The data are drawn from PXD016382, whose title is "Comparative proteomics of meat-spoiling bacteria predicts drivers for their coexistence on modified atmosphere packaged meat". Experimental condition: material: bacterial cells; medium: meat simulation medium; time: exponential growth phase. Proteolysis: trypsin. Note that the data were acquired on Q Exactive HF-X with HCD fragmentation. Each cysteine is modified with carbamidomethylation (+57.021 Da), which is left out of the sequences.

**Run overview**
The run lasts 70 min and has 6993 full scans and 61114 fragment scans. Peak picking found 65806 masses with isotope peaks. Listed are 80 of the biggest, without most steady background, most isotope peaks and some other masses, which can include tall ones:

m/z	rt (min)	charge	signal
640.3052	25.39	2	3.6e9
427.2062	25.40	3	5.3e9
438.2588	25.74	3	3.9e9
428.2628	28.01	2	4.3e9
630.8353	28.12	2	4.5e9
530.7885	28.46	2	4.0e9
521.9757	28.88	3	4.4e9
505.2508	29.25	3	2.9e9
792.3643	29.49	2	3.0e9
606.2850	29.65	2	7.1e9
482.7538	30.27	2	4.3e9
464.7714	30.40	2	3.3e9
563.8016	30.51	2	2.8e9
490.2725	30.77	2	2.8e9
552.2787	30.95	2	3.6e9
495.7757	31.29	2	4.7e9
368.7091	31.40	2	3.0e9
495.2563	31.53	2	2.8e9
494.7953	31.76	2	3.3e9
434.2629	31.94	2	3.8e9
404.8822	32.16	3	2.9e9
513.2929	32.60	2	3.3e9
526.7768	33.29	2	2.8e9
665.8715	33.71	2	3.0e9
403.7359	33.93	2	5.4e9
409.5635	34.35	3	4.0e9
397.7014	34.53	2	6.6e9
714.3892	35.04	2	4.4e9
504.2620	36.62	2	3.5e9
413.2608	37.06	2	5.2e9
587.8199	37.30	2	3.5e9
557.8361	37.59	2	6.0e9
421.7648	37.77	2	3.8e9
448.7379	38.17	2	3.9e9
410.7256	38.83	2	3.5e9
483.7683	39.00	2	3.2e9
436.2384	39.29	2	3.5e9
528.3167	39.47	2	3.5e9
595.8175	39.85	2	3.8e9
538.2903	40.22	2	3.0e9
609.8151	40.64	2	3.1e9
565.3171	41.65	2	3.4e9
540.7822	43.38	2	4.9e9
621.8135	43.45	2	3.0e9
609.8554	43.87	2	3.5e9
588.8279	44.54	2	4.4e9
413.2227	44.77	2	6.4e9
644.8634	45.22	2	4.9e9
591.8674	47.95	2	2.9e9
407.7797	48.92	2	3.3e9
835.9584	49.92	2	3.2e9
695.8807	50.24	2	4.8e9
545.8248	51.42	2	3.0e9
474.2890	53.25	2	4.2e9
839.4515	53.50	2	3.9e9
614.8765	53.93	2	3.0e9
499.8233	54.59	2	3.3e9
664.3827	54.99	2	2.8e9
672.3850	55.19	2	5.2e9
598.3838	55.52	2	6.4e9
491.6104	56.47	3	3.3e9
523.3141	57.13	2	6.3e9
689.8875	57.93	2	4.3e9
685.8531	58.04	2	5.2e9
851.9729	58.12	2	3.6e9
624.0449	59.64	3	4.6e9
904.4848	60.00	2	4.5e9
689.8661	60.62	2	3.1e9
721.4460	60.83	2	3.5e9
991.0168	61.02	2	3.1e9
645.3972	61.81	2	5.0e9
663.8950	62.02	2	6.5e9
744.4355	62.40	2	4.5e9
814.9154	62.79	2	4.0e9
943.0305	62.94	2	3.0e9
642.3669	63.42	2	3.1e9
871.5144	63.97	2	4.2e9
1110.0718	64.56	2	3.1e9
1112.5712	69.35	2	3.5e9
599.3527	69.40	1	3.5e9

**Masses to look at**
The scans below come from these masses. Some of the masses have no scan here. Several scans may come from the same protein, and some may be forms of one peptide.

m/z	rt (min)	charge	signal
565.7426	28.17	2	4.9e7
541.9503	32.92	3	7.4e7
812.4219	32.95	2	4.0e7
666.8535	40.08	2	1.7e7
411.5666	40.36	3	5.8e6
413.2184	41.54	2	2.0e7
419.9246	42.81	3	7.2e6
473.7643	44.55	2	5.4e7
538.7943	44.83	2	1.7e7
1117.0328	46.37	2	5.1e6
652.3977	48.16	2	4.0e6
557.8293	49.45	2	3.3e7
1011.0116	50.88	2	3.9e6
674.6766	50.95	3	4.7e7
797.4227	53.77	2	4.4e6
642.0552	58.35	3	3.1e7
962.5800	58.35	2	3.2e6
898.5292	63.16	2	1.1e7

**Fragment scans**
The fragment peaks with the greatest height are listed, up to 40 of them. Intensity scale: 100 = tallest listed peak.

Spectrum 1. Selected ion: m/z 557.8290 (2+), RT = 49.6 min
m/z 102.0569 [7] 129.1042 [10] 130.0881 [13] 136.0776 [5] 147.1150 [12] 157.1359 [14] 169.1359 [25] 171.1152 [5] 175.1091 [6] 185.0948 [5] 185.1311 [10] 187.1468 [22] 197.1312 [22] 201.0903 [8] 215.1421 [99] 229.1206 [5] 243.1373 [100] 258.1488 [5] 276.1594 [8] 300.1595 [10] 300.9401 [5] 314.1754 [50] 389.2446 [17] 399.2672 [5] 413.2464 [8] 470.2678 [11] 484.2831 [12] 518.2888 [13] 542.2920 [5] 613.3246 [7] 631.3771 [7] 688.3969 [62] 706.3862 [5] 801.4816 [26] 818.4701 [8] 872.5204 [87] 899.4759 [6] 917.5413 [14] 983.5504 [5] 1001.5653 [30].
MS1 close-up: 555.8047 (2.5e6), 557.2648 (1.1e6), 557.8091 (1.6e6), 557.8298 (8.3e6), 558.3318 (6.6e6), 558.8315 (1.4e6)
Peptide matches:
* IEAIGLELEK | 99%
Ion assignments: 147.1150 y1, 276.1594 y2, 389.2446 y3, 518.2888 y4, 631.3771 y5, 688.3969 y6, 801.4816 y7, 872.5204 y8, 1001.5653 y9, 243.1373 b2, 314.1754 b3, 484.2831 b5, 129.1042 y1-H2O, 130.0881 y1-NH3, 258.1488 y2-H2O, 983.5504 y9-H2O, 215.1421 a2, 157.1359 int. AI-CO, 171.1152 int. IG, 185.1311 int. AI, 201.0903 int. EA, 300.1595 int. GLE, 413.2464 int. IGLE, 102.0569 imm(E)

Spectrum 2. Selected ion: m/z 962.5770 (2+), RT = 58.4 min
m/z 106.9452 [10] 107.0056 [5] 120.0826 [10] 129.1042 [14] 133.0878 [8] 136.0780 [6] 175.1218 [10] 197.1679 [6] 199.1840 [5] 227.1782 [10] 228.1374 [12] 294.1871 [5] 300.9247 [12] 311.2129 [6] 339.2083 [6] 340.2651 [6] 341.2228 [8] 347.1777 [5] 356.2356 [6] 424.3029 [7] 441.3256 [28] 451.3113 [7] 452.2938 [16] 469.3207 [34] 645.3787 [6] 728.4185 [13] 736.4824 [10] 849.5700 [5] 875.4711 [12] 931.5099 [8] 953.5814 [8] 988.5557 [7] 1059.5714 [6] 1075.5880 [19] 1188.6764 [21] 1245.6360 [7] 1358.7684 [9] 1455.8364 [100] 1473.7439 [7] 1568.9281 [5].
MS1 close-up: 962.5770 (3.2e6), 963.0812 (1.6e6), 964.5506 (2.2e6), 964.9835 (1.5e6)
Peptide matches:
* KLNLPGILSITEASQIAR | 99%
Ion assignments: 175.1218 y1, 645.3787 y6, 875.4711 y8, 988.5557 y9, 1075.5880 y10, 1188.6764 y11, 1455.8364 y14, 728.4185 y14++, 1568.9281 y15, 356.2356 b3, 469.3207 b4, 736.4824 b7, 849.5700 b8, 339.2083 b3-NH3, 451.3113 b4-H2O, 452.2938 b4-NH3, 441.3256 a4, 953.5814 p-H2O++, 228.1374 int. LN, 341.2228 int. LNL
Probable second peptide in the scan: ILLIDIDAQGNATSGLGVR/2 at m/z 963.55, with 227.1782 b2, 340.2651 b3, 931.5099 y10, 1059.5714 y11, 1245.6360 y13, 1473.7439 y15

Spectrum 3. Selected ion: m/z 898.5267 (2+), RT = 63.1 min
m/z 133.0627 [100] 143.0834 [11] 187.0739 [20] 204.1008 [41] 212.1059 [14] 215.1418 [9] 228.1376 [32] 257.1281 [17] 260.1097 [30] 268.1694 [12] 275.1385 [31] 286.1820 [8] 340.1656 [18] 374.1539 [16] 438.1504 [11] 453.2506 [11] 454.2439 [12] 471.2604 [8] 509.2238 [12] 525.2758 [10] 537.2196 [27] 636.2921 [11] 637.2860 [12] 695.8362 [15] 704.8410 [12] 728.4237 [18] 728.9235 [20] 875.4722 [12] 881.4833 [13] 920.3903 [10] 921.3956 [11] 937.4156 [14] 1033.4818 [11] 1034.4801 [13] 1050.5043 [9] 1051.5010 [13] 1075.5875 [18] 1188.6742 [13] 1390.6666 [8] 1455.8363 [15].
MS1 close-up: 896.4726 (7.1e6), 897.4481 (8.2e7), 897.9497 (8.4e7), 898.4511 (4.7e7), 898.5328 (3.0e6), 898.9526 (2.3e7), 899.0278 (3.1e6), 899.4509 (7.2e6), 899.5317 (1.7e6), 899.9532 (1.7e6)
Compared with scan 2, the neutral mass is about 128.10 Da lighter. Shared peaks include that scan's y8, y10, y11, y14 and y14++. Shifted by that mass: that scan's b3 to 228.1376 (b2 here).
Peptide matches:
* LNLPGILSITEASQIAR | 90%
Ion assignments: 875.4722 y8, 1075.5875 y10, 1188.6742 y11, 1455.8363 y14, 728.4237 y14++, 228.1376 b2, 728.9235 y14++ iso1
Probable second peptide in the scan: VCNYVNWIQQTIAAN/2 at m/z 897.45, with 133.0627 y1, 204.1008 y2, 260.1097 b2, 275.1385 y3, 374.1539 b3, 537.2196 b4, 636.2921 b5

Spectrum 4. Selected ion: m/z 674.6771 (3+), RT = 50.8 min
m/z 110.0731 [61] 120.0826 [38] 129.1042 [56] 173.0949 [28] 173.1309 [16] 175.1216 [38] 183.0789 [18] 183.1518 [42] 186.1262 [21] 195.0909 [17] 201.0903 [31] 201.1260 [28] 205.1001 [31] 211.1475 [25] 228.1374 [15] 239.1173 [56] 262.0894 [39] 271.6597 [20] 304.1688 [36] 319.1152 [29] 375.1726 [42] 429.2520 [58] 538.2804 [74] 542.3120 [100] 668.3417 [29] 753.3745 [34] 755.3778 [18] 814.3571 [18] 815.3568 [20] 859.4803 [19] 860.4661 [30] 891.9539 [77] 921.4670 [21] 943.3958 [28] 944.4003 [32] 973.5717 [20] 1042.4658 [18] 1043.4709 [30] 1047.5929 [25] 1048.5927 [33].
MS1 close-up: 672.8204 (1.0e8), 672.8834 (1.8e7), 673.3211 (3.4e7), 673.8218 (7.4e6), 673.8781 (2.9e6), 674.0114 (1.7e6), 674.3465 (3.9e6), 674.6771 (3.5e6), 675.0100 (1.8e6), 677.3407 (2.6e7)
Peptide matches:
* EATPILNWNDLSQPHER isolated at M+2 | 30%
* other | 70%
Ion assignments: 175.1216 y1, 538.2804 y4, 753.3745 y6, 201.0903 b2, 183.0789 b2-H2O, 173.0949 a2, 110.0731 imm(H)

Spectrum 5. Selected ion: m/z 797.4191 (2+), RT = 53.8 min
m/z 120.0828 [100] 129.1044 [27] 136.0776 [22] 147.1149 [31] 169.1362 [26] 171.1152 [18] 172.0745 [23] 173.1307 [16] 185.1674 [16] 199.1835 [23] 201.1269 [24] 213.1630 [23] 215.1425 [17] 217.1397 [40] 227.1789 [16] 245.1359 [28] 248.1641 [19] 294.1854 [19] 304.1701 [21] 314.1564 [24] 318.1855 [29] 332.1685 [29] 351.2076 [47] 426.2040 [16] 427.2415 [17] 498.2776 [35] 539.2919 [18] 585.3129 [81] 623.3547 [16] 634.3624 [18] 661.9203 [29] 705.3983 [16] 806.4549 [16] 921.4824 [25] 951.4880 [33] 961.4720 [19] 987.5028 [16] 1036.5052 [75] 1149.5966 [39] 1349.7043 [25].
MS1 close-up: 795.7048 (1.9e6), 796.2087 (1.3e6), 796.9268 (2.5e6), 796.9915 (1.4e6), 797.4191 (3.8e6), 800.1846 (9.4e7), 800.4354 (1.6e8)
Peptide matches:
* LMSLIDDTASISATR | 90%
Ion assignments: 634.3624 y6, 705.3983 y7, 806.4549 y8, 921.4824 y9, 1036.5052 y10, 1149.5966 y11, 1349.7043 y13, 245.1359 b2, 332.1685 b3, 314.1564 b3-H2O, 427.2415 b4-H2O, 217.1397 a2, 304.1701 a3

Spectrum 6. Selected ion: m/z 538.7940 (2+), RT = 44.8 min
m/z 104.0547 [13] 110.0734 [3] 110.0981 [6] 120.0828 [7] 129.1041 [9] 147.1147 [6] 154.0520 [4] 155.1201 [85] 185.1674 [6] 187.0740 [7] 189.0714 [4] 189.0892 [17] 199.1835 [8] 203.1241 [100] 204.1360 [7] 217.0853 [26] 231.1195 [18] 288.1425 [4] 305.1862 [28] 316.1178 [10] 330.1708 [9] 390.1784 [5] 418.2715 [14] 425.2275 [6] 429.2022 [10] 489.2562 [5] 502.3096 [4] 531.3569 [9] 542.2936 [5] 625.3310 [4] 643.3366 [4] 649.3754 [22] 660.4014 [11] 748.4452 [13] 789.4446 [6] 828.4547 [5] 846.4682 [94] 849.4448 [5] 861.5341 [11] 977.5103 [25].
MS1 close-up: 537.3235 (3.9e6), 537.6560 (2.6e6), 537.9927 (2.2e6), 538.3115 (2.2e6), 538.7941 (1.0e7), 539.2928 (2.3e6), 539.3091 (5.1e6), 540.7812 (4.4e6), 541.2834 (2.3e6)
Peptide matches:
* VMGEELLTGK | 99%
Ion assignments: 147.1147 y1, 204.1360 y2, 305.1862 y3, 418.2715 y4, 531.3569 y5, 660.4014 y6, 789.4446 y7, 846.4682 y8, 977.5103 y9, 489.2562 y9++, 231.1195 b2, 288.1425 b3, 129.1041 y1-H2O, 828.4547 y8-H2O, 203.1241 a2, 187.0740 int. GE, 189.0714 int. MG, 316.1178 int. GEE, 429.2022 int. GEEL, 104.0547 imm(M)
Probable second peptide in the scan: SELVFNQIK/2 at m/z 539.31, with 217.0853 b2, 330.1708 b3, 649.3754 y5, 748.4452 y6, 861.5341 y7

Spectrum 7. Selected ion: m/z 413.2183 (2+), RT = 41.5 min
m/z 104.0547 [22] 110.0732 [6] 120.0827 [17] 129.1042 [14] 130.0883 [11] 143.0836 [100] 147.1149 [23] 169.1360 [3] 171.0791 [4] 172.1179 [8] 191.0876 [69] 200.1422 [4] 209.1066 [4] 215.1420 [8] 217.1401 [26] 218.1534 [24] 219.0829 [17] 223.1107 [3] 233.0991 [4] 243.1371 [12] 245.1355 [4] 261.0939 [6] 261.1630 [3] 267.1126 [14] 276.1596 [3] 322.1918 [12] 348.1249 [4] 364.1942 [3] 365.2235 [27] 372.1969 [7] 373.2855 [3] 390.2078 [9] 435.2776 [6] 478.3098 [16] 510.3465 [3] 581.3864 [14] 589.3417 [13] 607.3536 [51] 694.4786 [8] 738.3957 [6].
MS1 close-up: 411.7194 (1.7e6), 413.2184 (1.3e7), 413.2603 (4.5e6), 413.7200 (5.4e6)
Peptide matches:
* SMEIFAK | 99%
Ion assignments: 147.1149 y1, 218.1534 y2, 365.2235 y3, 478.3098 y4, 607.3536 y5, 738.3957 y6, 219.0829 b2, 348.1249 b3, 129.1042 y1-H2O, 130.0883 y1-NH3, 200.1422 y2-H2O, 589.3417 y5-H2O, 191.0876 a2, 215.1420 int. EI-CO, 233.0991 int. ME-CO, 243.1371 int. EI, 261.0939 int. ME, 261.1630 int. IF, 372.1969 int. EIF-H2O, 390.2078 int. EIF, 104.0547 imm(M), 120.0827 imm(F)

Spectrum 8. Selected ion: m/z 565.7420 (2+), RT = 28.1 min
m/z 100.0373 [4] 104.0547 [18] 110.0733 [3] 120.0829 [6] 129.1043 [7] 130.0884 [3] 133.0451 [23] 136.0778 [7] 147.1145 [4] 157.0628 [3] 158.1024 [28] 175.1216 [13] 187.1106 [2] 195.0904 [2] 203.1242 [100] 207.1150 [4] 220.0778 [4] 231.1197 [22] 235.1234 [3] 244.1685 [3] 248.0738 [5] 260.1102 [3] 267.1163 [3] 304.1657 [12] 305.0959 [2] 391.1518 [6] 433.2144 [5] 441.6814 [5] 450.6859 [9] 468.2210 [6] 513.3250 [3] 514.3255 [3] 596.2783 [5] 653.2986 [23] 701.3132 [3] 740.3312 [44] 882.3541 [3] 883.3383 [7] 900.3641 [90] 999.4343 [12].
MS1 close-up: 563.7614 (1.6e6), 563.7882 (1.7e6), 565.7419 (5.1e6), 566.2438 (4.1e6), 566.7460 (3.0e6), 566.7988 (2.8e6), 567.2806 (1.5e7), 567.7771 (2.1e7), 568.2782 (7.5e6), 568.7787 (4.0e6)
Peptide matches:
* MVCSGYEER | 99%
Ion assignments: 175.1216 y1, 304.1657 y2, 433.2144 y3, 596.2783 y4, 653.2986 y5, 740.3312 y6, 900.3641 y7, 450.6859 y7++, 999.4343 y8, 231.1197 b2, 391.1518 b3, 882.3541 y7-H2O, 883.3383 y7-NH3, 441.6814 y7-H2O++, 203.1242 a2, 220.0778 int. CS-CO, 248.0738 int. CS, 260.1102 int. VC, 305.0959 int. CSG, 104.0547 imm(M), 133.0451 imm(C(cam)), 136.0778 imm(Y)

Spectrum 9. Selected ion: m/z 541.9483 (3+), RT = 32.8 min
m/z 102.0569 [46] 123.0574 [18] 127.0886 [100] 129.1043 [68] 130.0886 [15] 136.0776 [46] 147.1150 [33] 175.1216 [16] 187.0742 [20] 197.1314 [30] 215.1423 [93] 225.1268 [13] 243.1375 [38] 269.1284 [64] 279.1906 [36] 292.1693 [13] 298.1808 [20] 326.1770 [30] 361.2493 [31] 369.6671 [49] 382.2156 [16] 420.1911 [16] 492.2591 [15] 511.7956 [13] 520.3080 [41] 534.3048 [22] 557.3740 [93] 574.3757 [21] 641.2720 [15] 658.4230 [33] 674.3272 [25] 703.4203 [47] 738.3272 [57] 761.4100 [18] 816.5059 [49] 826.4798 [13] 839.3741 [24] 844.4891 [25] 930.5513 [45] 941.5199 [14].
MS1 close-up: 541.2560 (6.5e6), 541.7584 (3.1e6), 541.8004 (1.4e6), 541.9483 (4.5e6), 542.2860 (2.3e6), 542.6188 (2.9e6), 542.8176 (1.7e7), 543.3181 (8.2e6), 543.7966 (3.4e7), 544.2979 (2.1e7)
Peptide matches:
* YKEETEGETPVTIK | 90%
Ion assignments: 147.1150 y1, 361.2493 y3, 557.3740 y5, 279.1906 y5++, 658.4230 y6, 844.4891 y8, 292.1693 b2, 129.1043 y1-H2O, 130.0886 y1-NH3, 826.4798 y8-H2O, 298.1808 int. TPV, 102.0569 imm(E), 136.0776 imm(Y)

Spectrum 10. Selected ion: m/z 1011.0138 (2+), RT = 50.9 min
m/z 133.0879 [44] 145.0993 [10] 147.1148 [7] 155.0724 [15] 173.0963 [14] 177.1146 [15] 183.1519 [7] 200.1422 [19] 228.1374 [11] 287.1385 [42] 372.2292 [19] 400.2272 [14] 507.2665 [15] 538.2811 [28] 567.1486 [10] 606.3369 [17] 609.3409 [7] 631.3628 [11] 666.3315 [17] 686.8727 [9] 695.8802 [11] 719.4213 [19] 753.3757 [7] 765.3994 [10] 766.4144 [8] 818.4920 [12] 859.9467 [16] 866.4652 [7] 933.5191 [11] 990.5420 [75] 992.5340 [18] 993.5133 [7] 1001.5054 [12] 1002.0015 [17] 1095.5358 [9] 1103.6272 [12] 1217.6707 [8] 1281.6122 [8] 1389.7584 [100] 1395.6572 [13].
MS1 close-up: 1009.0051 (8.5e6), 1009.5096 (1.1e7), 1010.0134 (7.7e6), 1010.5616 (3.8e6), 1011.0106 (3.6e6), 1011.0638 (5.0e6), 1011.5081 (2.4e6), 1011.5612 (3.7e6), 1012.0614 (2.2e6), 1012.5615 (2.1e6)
Peptide matches:
* EATPILNWNDLSQPHER isolated at M+1 | 99%
Ion assignments: 538.2811 y4, 753.3757 y6, 866.4652 y7, 1095.5358 y9, 1281.6122 y10, 1395.6572 y11, 859.9467 y14++, 287.1385 y2-NH3, 173.0963 a2, 1001.5054 p-H2O++, 1002.0015 p-NH3++

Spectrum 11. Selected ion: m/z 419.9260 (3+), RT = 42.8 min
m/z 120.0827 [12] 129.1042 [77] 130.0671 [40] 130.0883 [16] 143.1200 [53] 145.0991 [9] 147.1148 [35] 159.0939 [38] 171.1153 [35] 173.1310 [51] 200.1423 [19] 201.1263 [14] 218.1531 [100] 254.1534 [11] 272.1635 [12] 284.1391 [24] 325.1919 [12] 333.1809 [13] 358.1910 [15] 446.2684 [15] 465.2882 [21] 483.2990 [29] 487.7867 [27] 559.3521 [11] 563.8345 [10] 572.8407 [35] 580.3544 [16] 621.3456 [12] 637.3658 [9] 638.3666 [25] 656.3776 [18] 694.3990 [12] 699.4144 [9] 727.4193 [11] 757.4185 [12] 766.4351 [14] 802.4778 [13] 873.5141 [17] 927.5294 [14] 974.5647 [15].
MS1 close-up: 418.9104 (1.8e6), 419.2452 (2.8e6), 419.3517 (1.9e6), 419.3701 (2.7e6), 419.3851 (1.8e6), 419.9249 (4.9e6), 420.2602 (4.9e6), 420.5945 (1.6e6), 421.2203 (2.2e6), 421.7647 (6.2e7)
Peptide matches:
* IGLTADKIIDAK | 99%
Ion assignments: 147.1148 y1, 218.1531 y2, 333.1809 y3, 446.2684 y4, 559.3521 y5, 802.4778 y7, 873.5141 y8, 974.5647 y9, 487.7867 y9++, 572.8407 y11++, 171.1153 b2, 699.4144 b7, 129.1042 y1-H2O, 130.0883 y1-NH3, 200.1423 y2-H2O, 201.1263 y2-NH3, 563.8345 y11-H2O++, 143.1200 a2, 254.1534 int. GLT-H2O, 272.1635 int. GLT

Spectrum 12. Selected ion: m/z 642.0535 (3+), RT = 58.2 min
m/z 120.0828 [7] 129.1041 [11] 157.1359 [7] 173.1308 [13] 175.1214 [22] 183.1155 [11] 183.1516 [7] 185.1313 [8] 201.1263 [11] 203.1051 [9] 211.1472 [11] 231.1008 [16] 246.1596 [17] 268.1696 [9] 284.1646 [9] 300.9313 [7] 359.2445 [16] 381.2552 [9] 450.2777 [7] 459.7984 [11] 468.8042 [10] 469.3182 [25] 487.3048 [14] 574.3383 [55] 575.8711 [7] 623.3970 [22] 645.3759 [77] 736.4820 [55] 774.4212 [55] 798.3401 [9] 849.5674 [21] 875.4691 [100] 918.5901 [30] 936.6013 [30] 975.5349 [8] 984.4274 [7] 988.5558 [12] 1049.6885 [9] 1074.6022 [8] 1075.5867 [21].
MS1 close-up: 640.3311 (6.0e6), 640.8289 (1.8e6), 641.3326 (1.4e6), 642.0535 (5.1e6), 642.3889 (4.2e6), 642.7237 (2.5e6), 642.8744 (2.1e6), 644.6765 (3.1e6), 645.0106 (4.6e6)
Same neutral mass as scan 2, at another charge and at about the same time. Shared peaks include scan 2's b4, b7, b8, y1, y6, y8, y9 and y10.
Peptide matches:
* KLNLPGILSITEASQIAR | 99%
Ion assignments: 175.1214 y1, 246.1596 y2, 359.2445 y3, 487.3048 y4, 574.3383 y5, 645.3759 y6, 774.4212 y7, 875.4691 y8, 988.5558 y9, 1075.5867 y10, 469.3182 b4, 623.3970 b6, 736.4820 b7, 849.5674 b8, 936.6013 b9, 468.8042 b9++, 1049.6885 b10, 575.8711 b11++, 918.5901 b9-H2O, 459.7984 b9-H2O++, 157.1359 int. IA-CO, 173.1308 int. LS-CO, 183.1155 int. LS-H2O, 183.1516 int. LP-CO, 185.1313 int. IA, 201.1263 int. LS, 203.1051 int. TE-CO, 211.1472 int. LP, 231.1008 int. TE, 268.1696 int. LPG, 381.2552 int. LPGI

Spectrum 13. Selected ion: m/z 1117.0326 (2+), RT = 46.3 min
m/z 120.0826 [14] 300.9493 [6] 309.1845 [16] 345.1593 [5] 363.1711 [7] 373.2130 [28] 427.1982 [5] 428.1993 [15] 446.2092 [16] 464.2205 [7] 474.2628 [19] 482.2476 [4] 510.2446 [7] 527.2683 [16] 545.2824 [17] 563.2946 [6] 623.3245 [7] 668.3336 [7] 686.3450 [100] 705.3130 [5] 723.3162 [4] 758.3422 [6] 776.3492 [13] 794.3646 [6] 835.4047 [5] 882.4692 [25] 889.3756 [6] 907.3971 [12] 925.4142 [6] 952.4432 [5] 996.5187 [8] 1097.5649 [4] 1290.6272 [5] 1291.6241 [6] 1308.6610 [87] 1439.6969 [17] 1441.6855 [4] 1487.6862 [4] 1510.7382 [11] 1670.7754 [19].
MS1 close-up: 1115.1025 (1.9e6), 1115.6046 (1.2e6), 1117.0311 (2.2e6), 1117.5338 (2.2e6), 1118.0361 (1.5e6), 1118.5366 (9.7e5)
Peptide matches:
* GGFTTVCAMPNTNPVPDTPEK | 99%
Ion assignments: 373.2130 y3, 474.2628 y4, 686.3450 y6, 882.4692 y8, 996.5187 y9, 1097.5649 y10, 1308.6610 y12, 1439.6969 y13, 1510.7382 y14, 1670.7754 y15, 363.1711 b4, 464.2205 b5, 563.2946 b6, 723.3162 b7, 794.3646 b8, 668.3336 y6-H2O, 1291.6241 y12-NH3, 345.1593 b4-H2O, 446.2092 b5-H2O, 545.2824 b6-H2O, 705.3130 b7-H2O, 776.3492 b8-H2O, 907.3971 b9-H2O, 427.1982 int. PNTN, 623.3245 int. PNTNPV, 120.0826 imm(F)

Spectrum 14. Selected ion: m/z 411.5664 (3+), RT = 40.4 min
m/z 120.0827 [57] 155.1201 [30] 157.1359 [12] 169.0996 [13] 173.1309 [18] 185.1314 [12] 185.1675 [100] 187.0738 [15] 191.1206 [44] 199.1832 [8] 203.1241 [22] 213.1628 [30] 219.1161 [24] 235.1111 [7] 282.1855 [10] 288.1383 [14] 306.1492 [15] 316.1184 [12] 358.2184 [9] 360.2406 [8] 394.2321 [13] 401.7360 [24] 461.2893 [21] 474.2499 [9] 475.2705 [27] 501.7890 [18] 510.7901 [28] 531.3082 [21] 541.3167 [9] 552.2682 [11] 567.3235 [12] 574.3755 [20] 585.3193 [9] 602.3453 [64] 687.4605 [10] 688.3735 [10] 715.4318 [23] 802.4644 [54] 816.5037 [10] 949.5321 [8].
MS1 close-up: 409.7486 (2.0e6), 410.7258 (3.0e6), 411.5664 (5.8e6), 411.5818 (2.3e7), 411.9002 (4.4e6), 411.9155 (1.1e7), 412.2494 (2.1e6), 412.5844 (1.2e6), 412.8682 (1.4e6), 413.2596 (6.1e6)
Compared with scan 6, this peptide measures about 156.10 Da heavier. The peaks in common include that scan's b3. Shifted by that mass: that scan's y2 to 360.2406 (y3 here), y3 to 461.2893 (y4 here), y4 to 574.3755 (y5 here), y5 to 687.4605 (y6 here), y6 to 816.5037 (y7 here).
Peptide matches:
* VMGEELLTGKR | 90%
Ion assignments: 360.2406 y3, 461.2893 y4, 574.3755 y5, 687.4605 y6, 816.5037 y7, 501.7890 y9++, 288.1383 b3, 203.1241 a2
Probable second peptide in the scan: VLAFSIANNRK/3 at m/z 411.58, with 213.1628 b2, 531.3082 y4, 602.3453 y5, 715.4318 y6, 802.4644 y7, 949.5321 y8

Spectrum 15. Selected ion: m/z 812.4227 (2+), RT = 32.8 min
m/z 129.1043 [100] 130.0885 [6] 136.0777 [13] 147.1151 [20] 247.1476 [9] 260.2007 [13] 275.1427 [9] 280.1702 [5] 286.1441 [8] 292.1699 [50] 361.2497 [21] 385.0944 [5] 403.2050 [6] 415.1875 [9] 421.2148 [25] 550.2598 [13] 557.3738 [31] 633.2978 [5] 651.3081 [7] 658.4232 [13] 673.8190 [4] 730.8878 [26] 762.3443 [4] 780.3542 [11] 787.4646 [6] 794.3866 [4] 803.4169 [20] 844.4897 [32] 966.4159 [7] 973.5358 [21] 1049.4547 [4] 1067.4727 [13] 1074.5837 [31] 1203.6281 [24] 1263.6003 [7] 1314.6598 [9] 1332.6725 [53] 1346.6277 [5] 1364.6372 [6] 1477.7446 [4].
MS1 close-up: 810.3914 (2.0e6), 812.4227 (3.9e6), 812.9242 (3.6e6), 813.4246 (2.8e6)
Same neutral mass as scan 9, at another charge and at about the same time. The peaks in common include scan 9's b2, y1, y3, y5, y6 and y8.
Peptide matches:
* YKEETEGETPVTIK | 99%
Ion assignments: 147.1151 y1, 260.2007 y2, 361.2497 y3, 557.3738 y5, 658.4232 y6, 787.4646 y7, 844.4897 y8, 973.5358 y9, 1074.5837 y10, 1203.6281 y11, 1332.6725 y12, 730.8878 y13++, 292.1699 b2, 421.2148 b3, 550.2598 b4, 651.3081 b5, 780.3542 b6, 966.4159 b8, 1067.4727 b9, 1263.6003 b11, 1364.6372 b12, 129.1043 y1-H2O, 130.0885 y1-NH3, 1314.6598 y12-H2O, 275.1427 b2-NH3, 403.2050 b3-H2O, 633.2978 b5-H2O, 762.3443 b6-H2O, 1049.4547 b9-H2O, 1346.6277 b12-H2O, 673.8190 b12-H2O++, 803.4169 p-H2O++, 136.0777 imm(Y)

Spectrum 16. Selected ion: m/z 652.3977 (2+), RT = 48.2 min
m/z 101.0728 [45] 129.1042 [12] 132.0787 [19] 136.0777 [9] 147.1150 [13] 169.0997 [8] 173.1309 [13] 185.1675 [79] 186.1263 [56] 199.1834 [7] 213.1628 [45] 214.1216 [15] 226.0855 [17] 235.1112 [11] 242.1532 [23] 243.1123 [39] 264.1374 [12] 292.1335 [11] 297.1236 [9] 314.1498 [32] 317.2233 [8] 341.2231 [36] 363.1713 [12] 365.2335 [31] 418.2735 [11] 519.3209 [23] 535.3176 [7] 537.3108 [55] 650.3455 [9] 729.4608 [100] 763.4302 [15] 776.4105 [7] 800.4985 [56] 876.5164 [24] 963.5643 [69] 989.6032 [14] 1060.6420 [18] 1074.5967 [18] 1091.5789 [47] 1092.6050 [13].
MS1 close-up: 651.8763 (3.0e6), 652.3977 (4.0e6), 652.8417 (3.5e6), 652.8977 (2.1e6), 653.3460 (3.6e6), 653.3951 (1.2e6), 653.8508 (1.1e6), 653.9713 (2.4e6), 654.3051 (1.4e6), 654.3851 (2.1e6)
Peptide matches:
* VLQYAPITTGLK | 90%
Ion assignments: 147.1150 y1, 317.2233 y3, 418.2735 y4, 519.3209 y5, 729.4608 y7, 365.2335 y7++, 800.4985 y8, 963.5643 y9, 213.1628 b2, 341.2231 b3, 129.1042 y1-H2O, 1074.5967 y10-NH3, 537.3108 y10-H2O++, 185.1675 a2, 169.0997 int. AP, 235.1112 int. YA, 242.1532 int. LQ, 264.1374 int. QY-CO, 292.1335 int. QY, 363.1713 int. QYA, 101.0728 imm(Q), 136.0777 imm(Y)
Probable second peptide in the scan: NQAILLDTSSLK/2 at m/z 651.88, with 243.1123 b2, 314.1498 b3, 535.3176 y5, 650.3455 y6, 763.4302 y7, 876.5164 y8, 989.6032 y9, 1060.6420 y10

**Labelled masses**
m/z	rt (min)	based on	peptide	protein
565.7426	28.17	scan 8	MVCSGYEER	Acyl-CoA thioesterase (A0AAW8R5C4)
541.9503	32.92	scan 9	YKEETEGETPVTIK	DUF1934 domain-containing protein (A0A7Z8CYV4)
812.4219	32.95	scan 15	YKEETEGETPVTIK	DUF1934 domain-containing protein (A0A7Z8CYV4)
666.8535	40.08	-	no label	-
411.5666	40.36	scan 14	VMGEELLTGKR	Acyl-CoA thioesterase (A0AAW8R5C4)
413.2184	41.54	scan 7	SMEIFAK	Acyl-CoA thioesterase (A0AAW8R5C4)
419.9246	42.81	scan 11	IGLTADKIIDAK	pyrC
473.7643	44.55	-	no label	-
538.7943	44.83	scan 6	VMGEELLTGK	Acyl-CoA thioesterase (A0AAW8R5C4)
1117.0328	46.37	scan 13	GGFTTVCAMPNTNPVPDTPEK	pyrC
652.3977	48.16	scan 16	VLQYAPITTGLK	pyrC
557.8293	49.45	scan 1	IEAIGLELEK	pyrC
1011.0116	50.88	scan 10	EATPILNWNDLSQPHER isolated at M+1	Rrf2 family transcriptional regulator (A0AAW8R8I5)
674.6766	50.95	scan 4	EATPILNWNDLSQPHER isolated at M+2 (only a guess)	Rrf2 family transcriptional regulator (A0AAW8R8I5), if the peptide is right
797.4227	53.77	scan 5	LMSLIDDTASISATR	Acyl-CoA thioesterase (A0AAW8R5C4)
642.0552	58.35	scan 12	KLNLPGILSITEASQIAR	pyrC
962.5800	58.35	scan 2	KLNLPGILSITEASQIAR	pyrC
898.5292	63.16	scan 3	LNLPGILSITEASQIAR	pyrC

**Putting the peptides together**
- Scans 1, 2, 3, 11, 12, 13 and 16: 6 peptides of Dihydroorotase (pyrC, A0A7Z8CXR2). These scans cover residues 29-50, 86-106, 122-133 and 201-218 of its 428 residues.
- Scans 5, 6, 7, 8 and 14: 5 peptides of Acyl-CoA thioesterase (MX635_00830, A0AAW8R5C4). These scans cover residues 39-53, 92-109 and 144-152 of its 179 residues.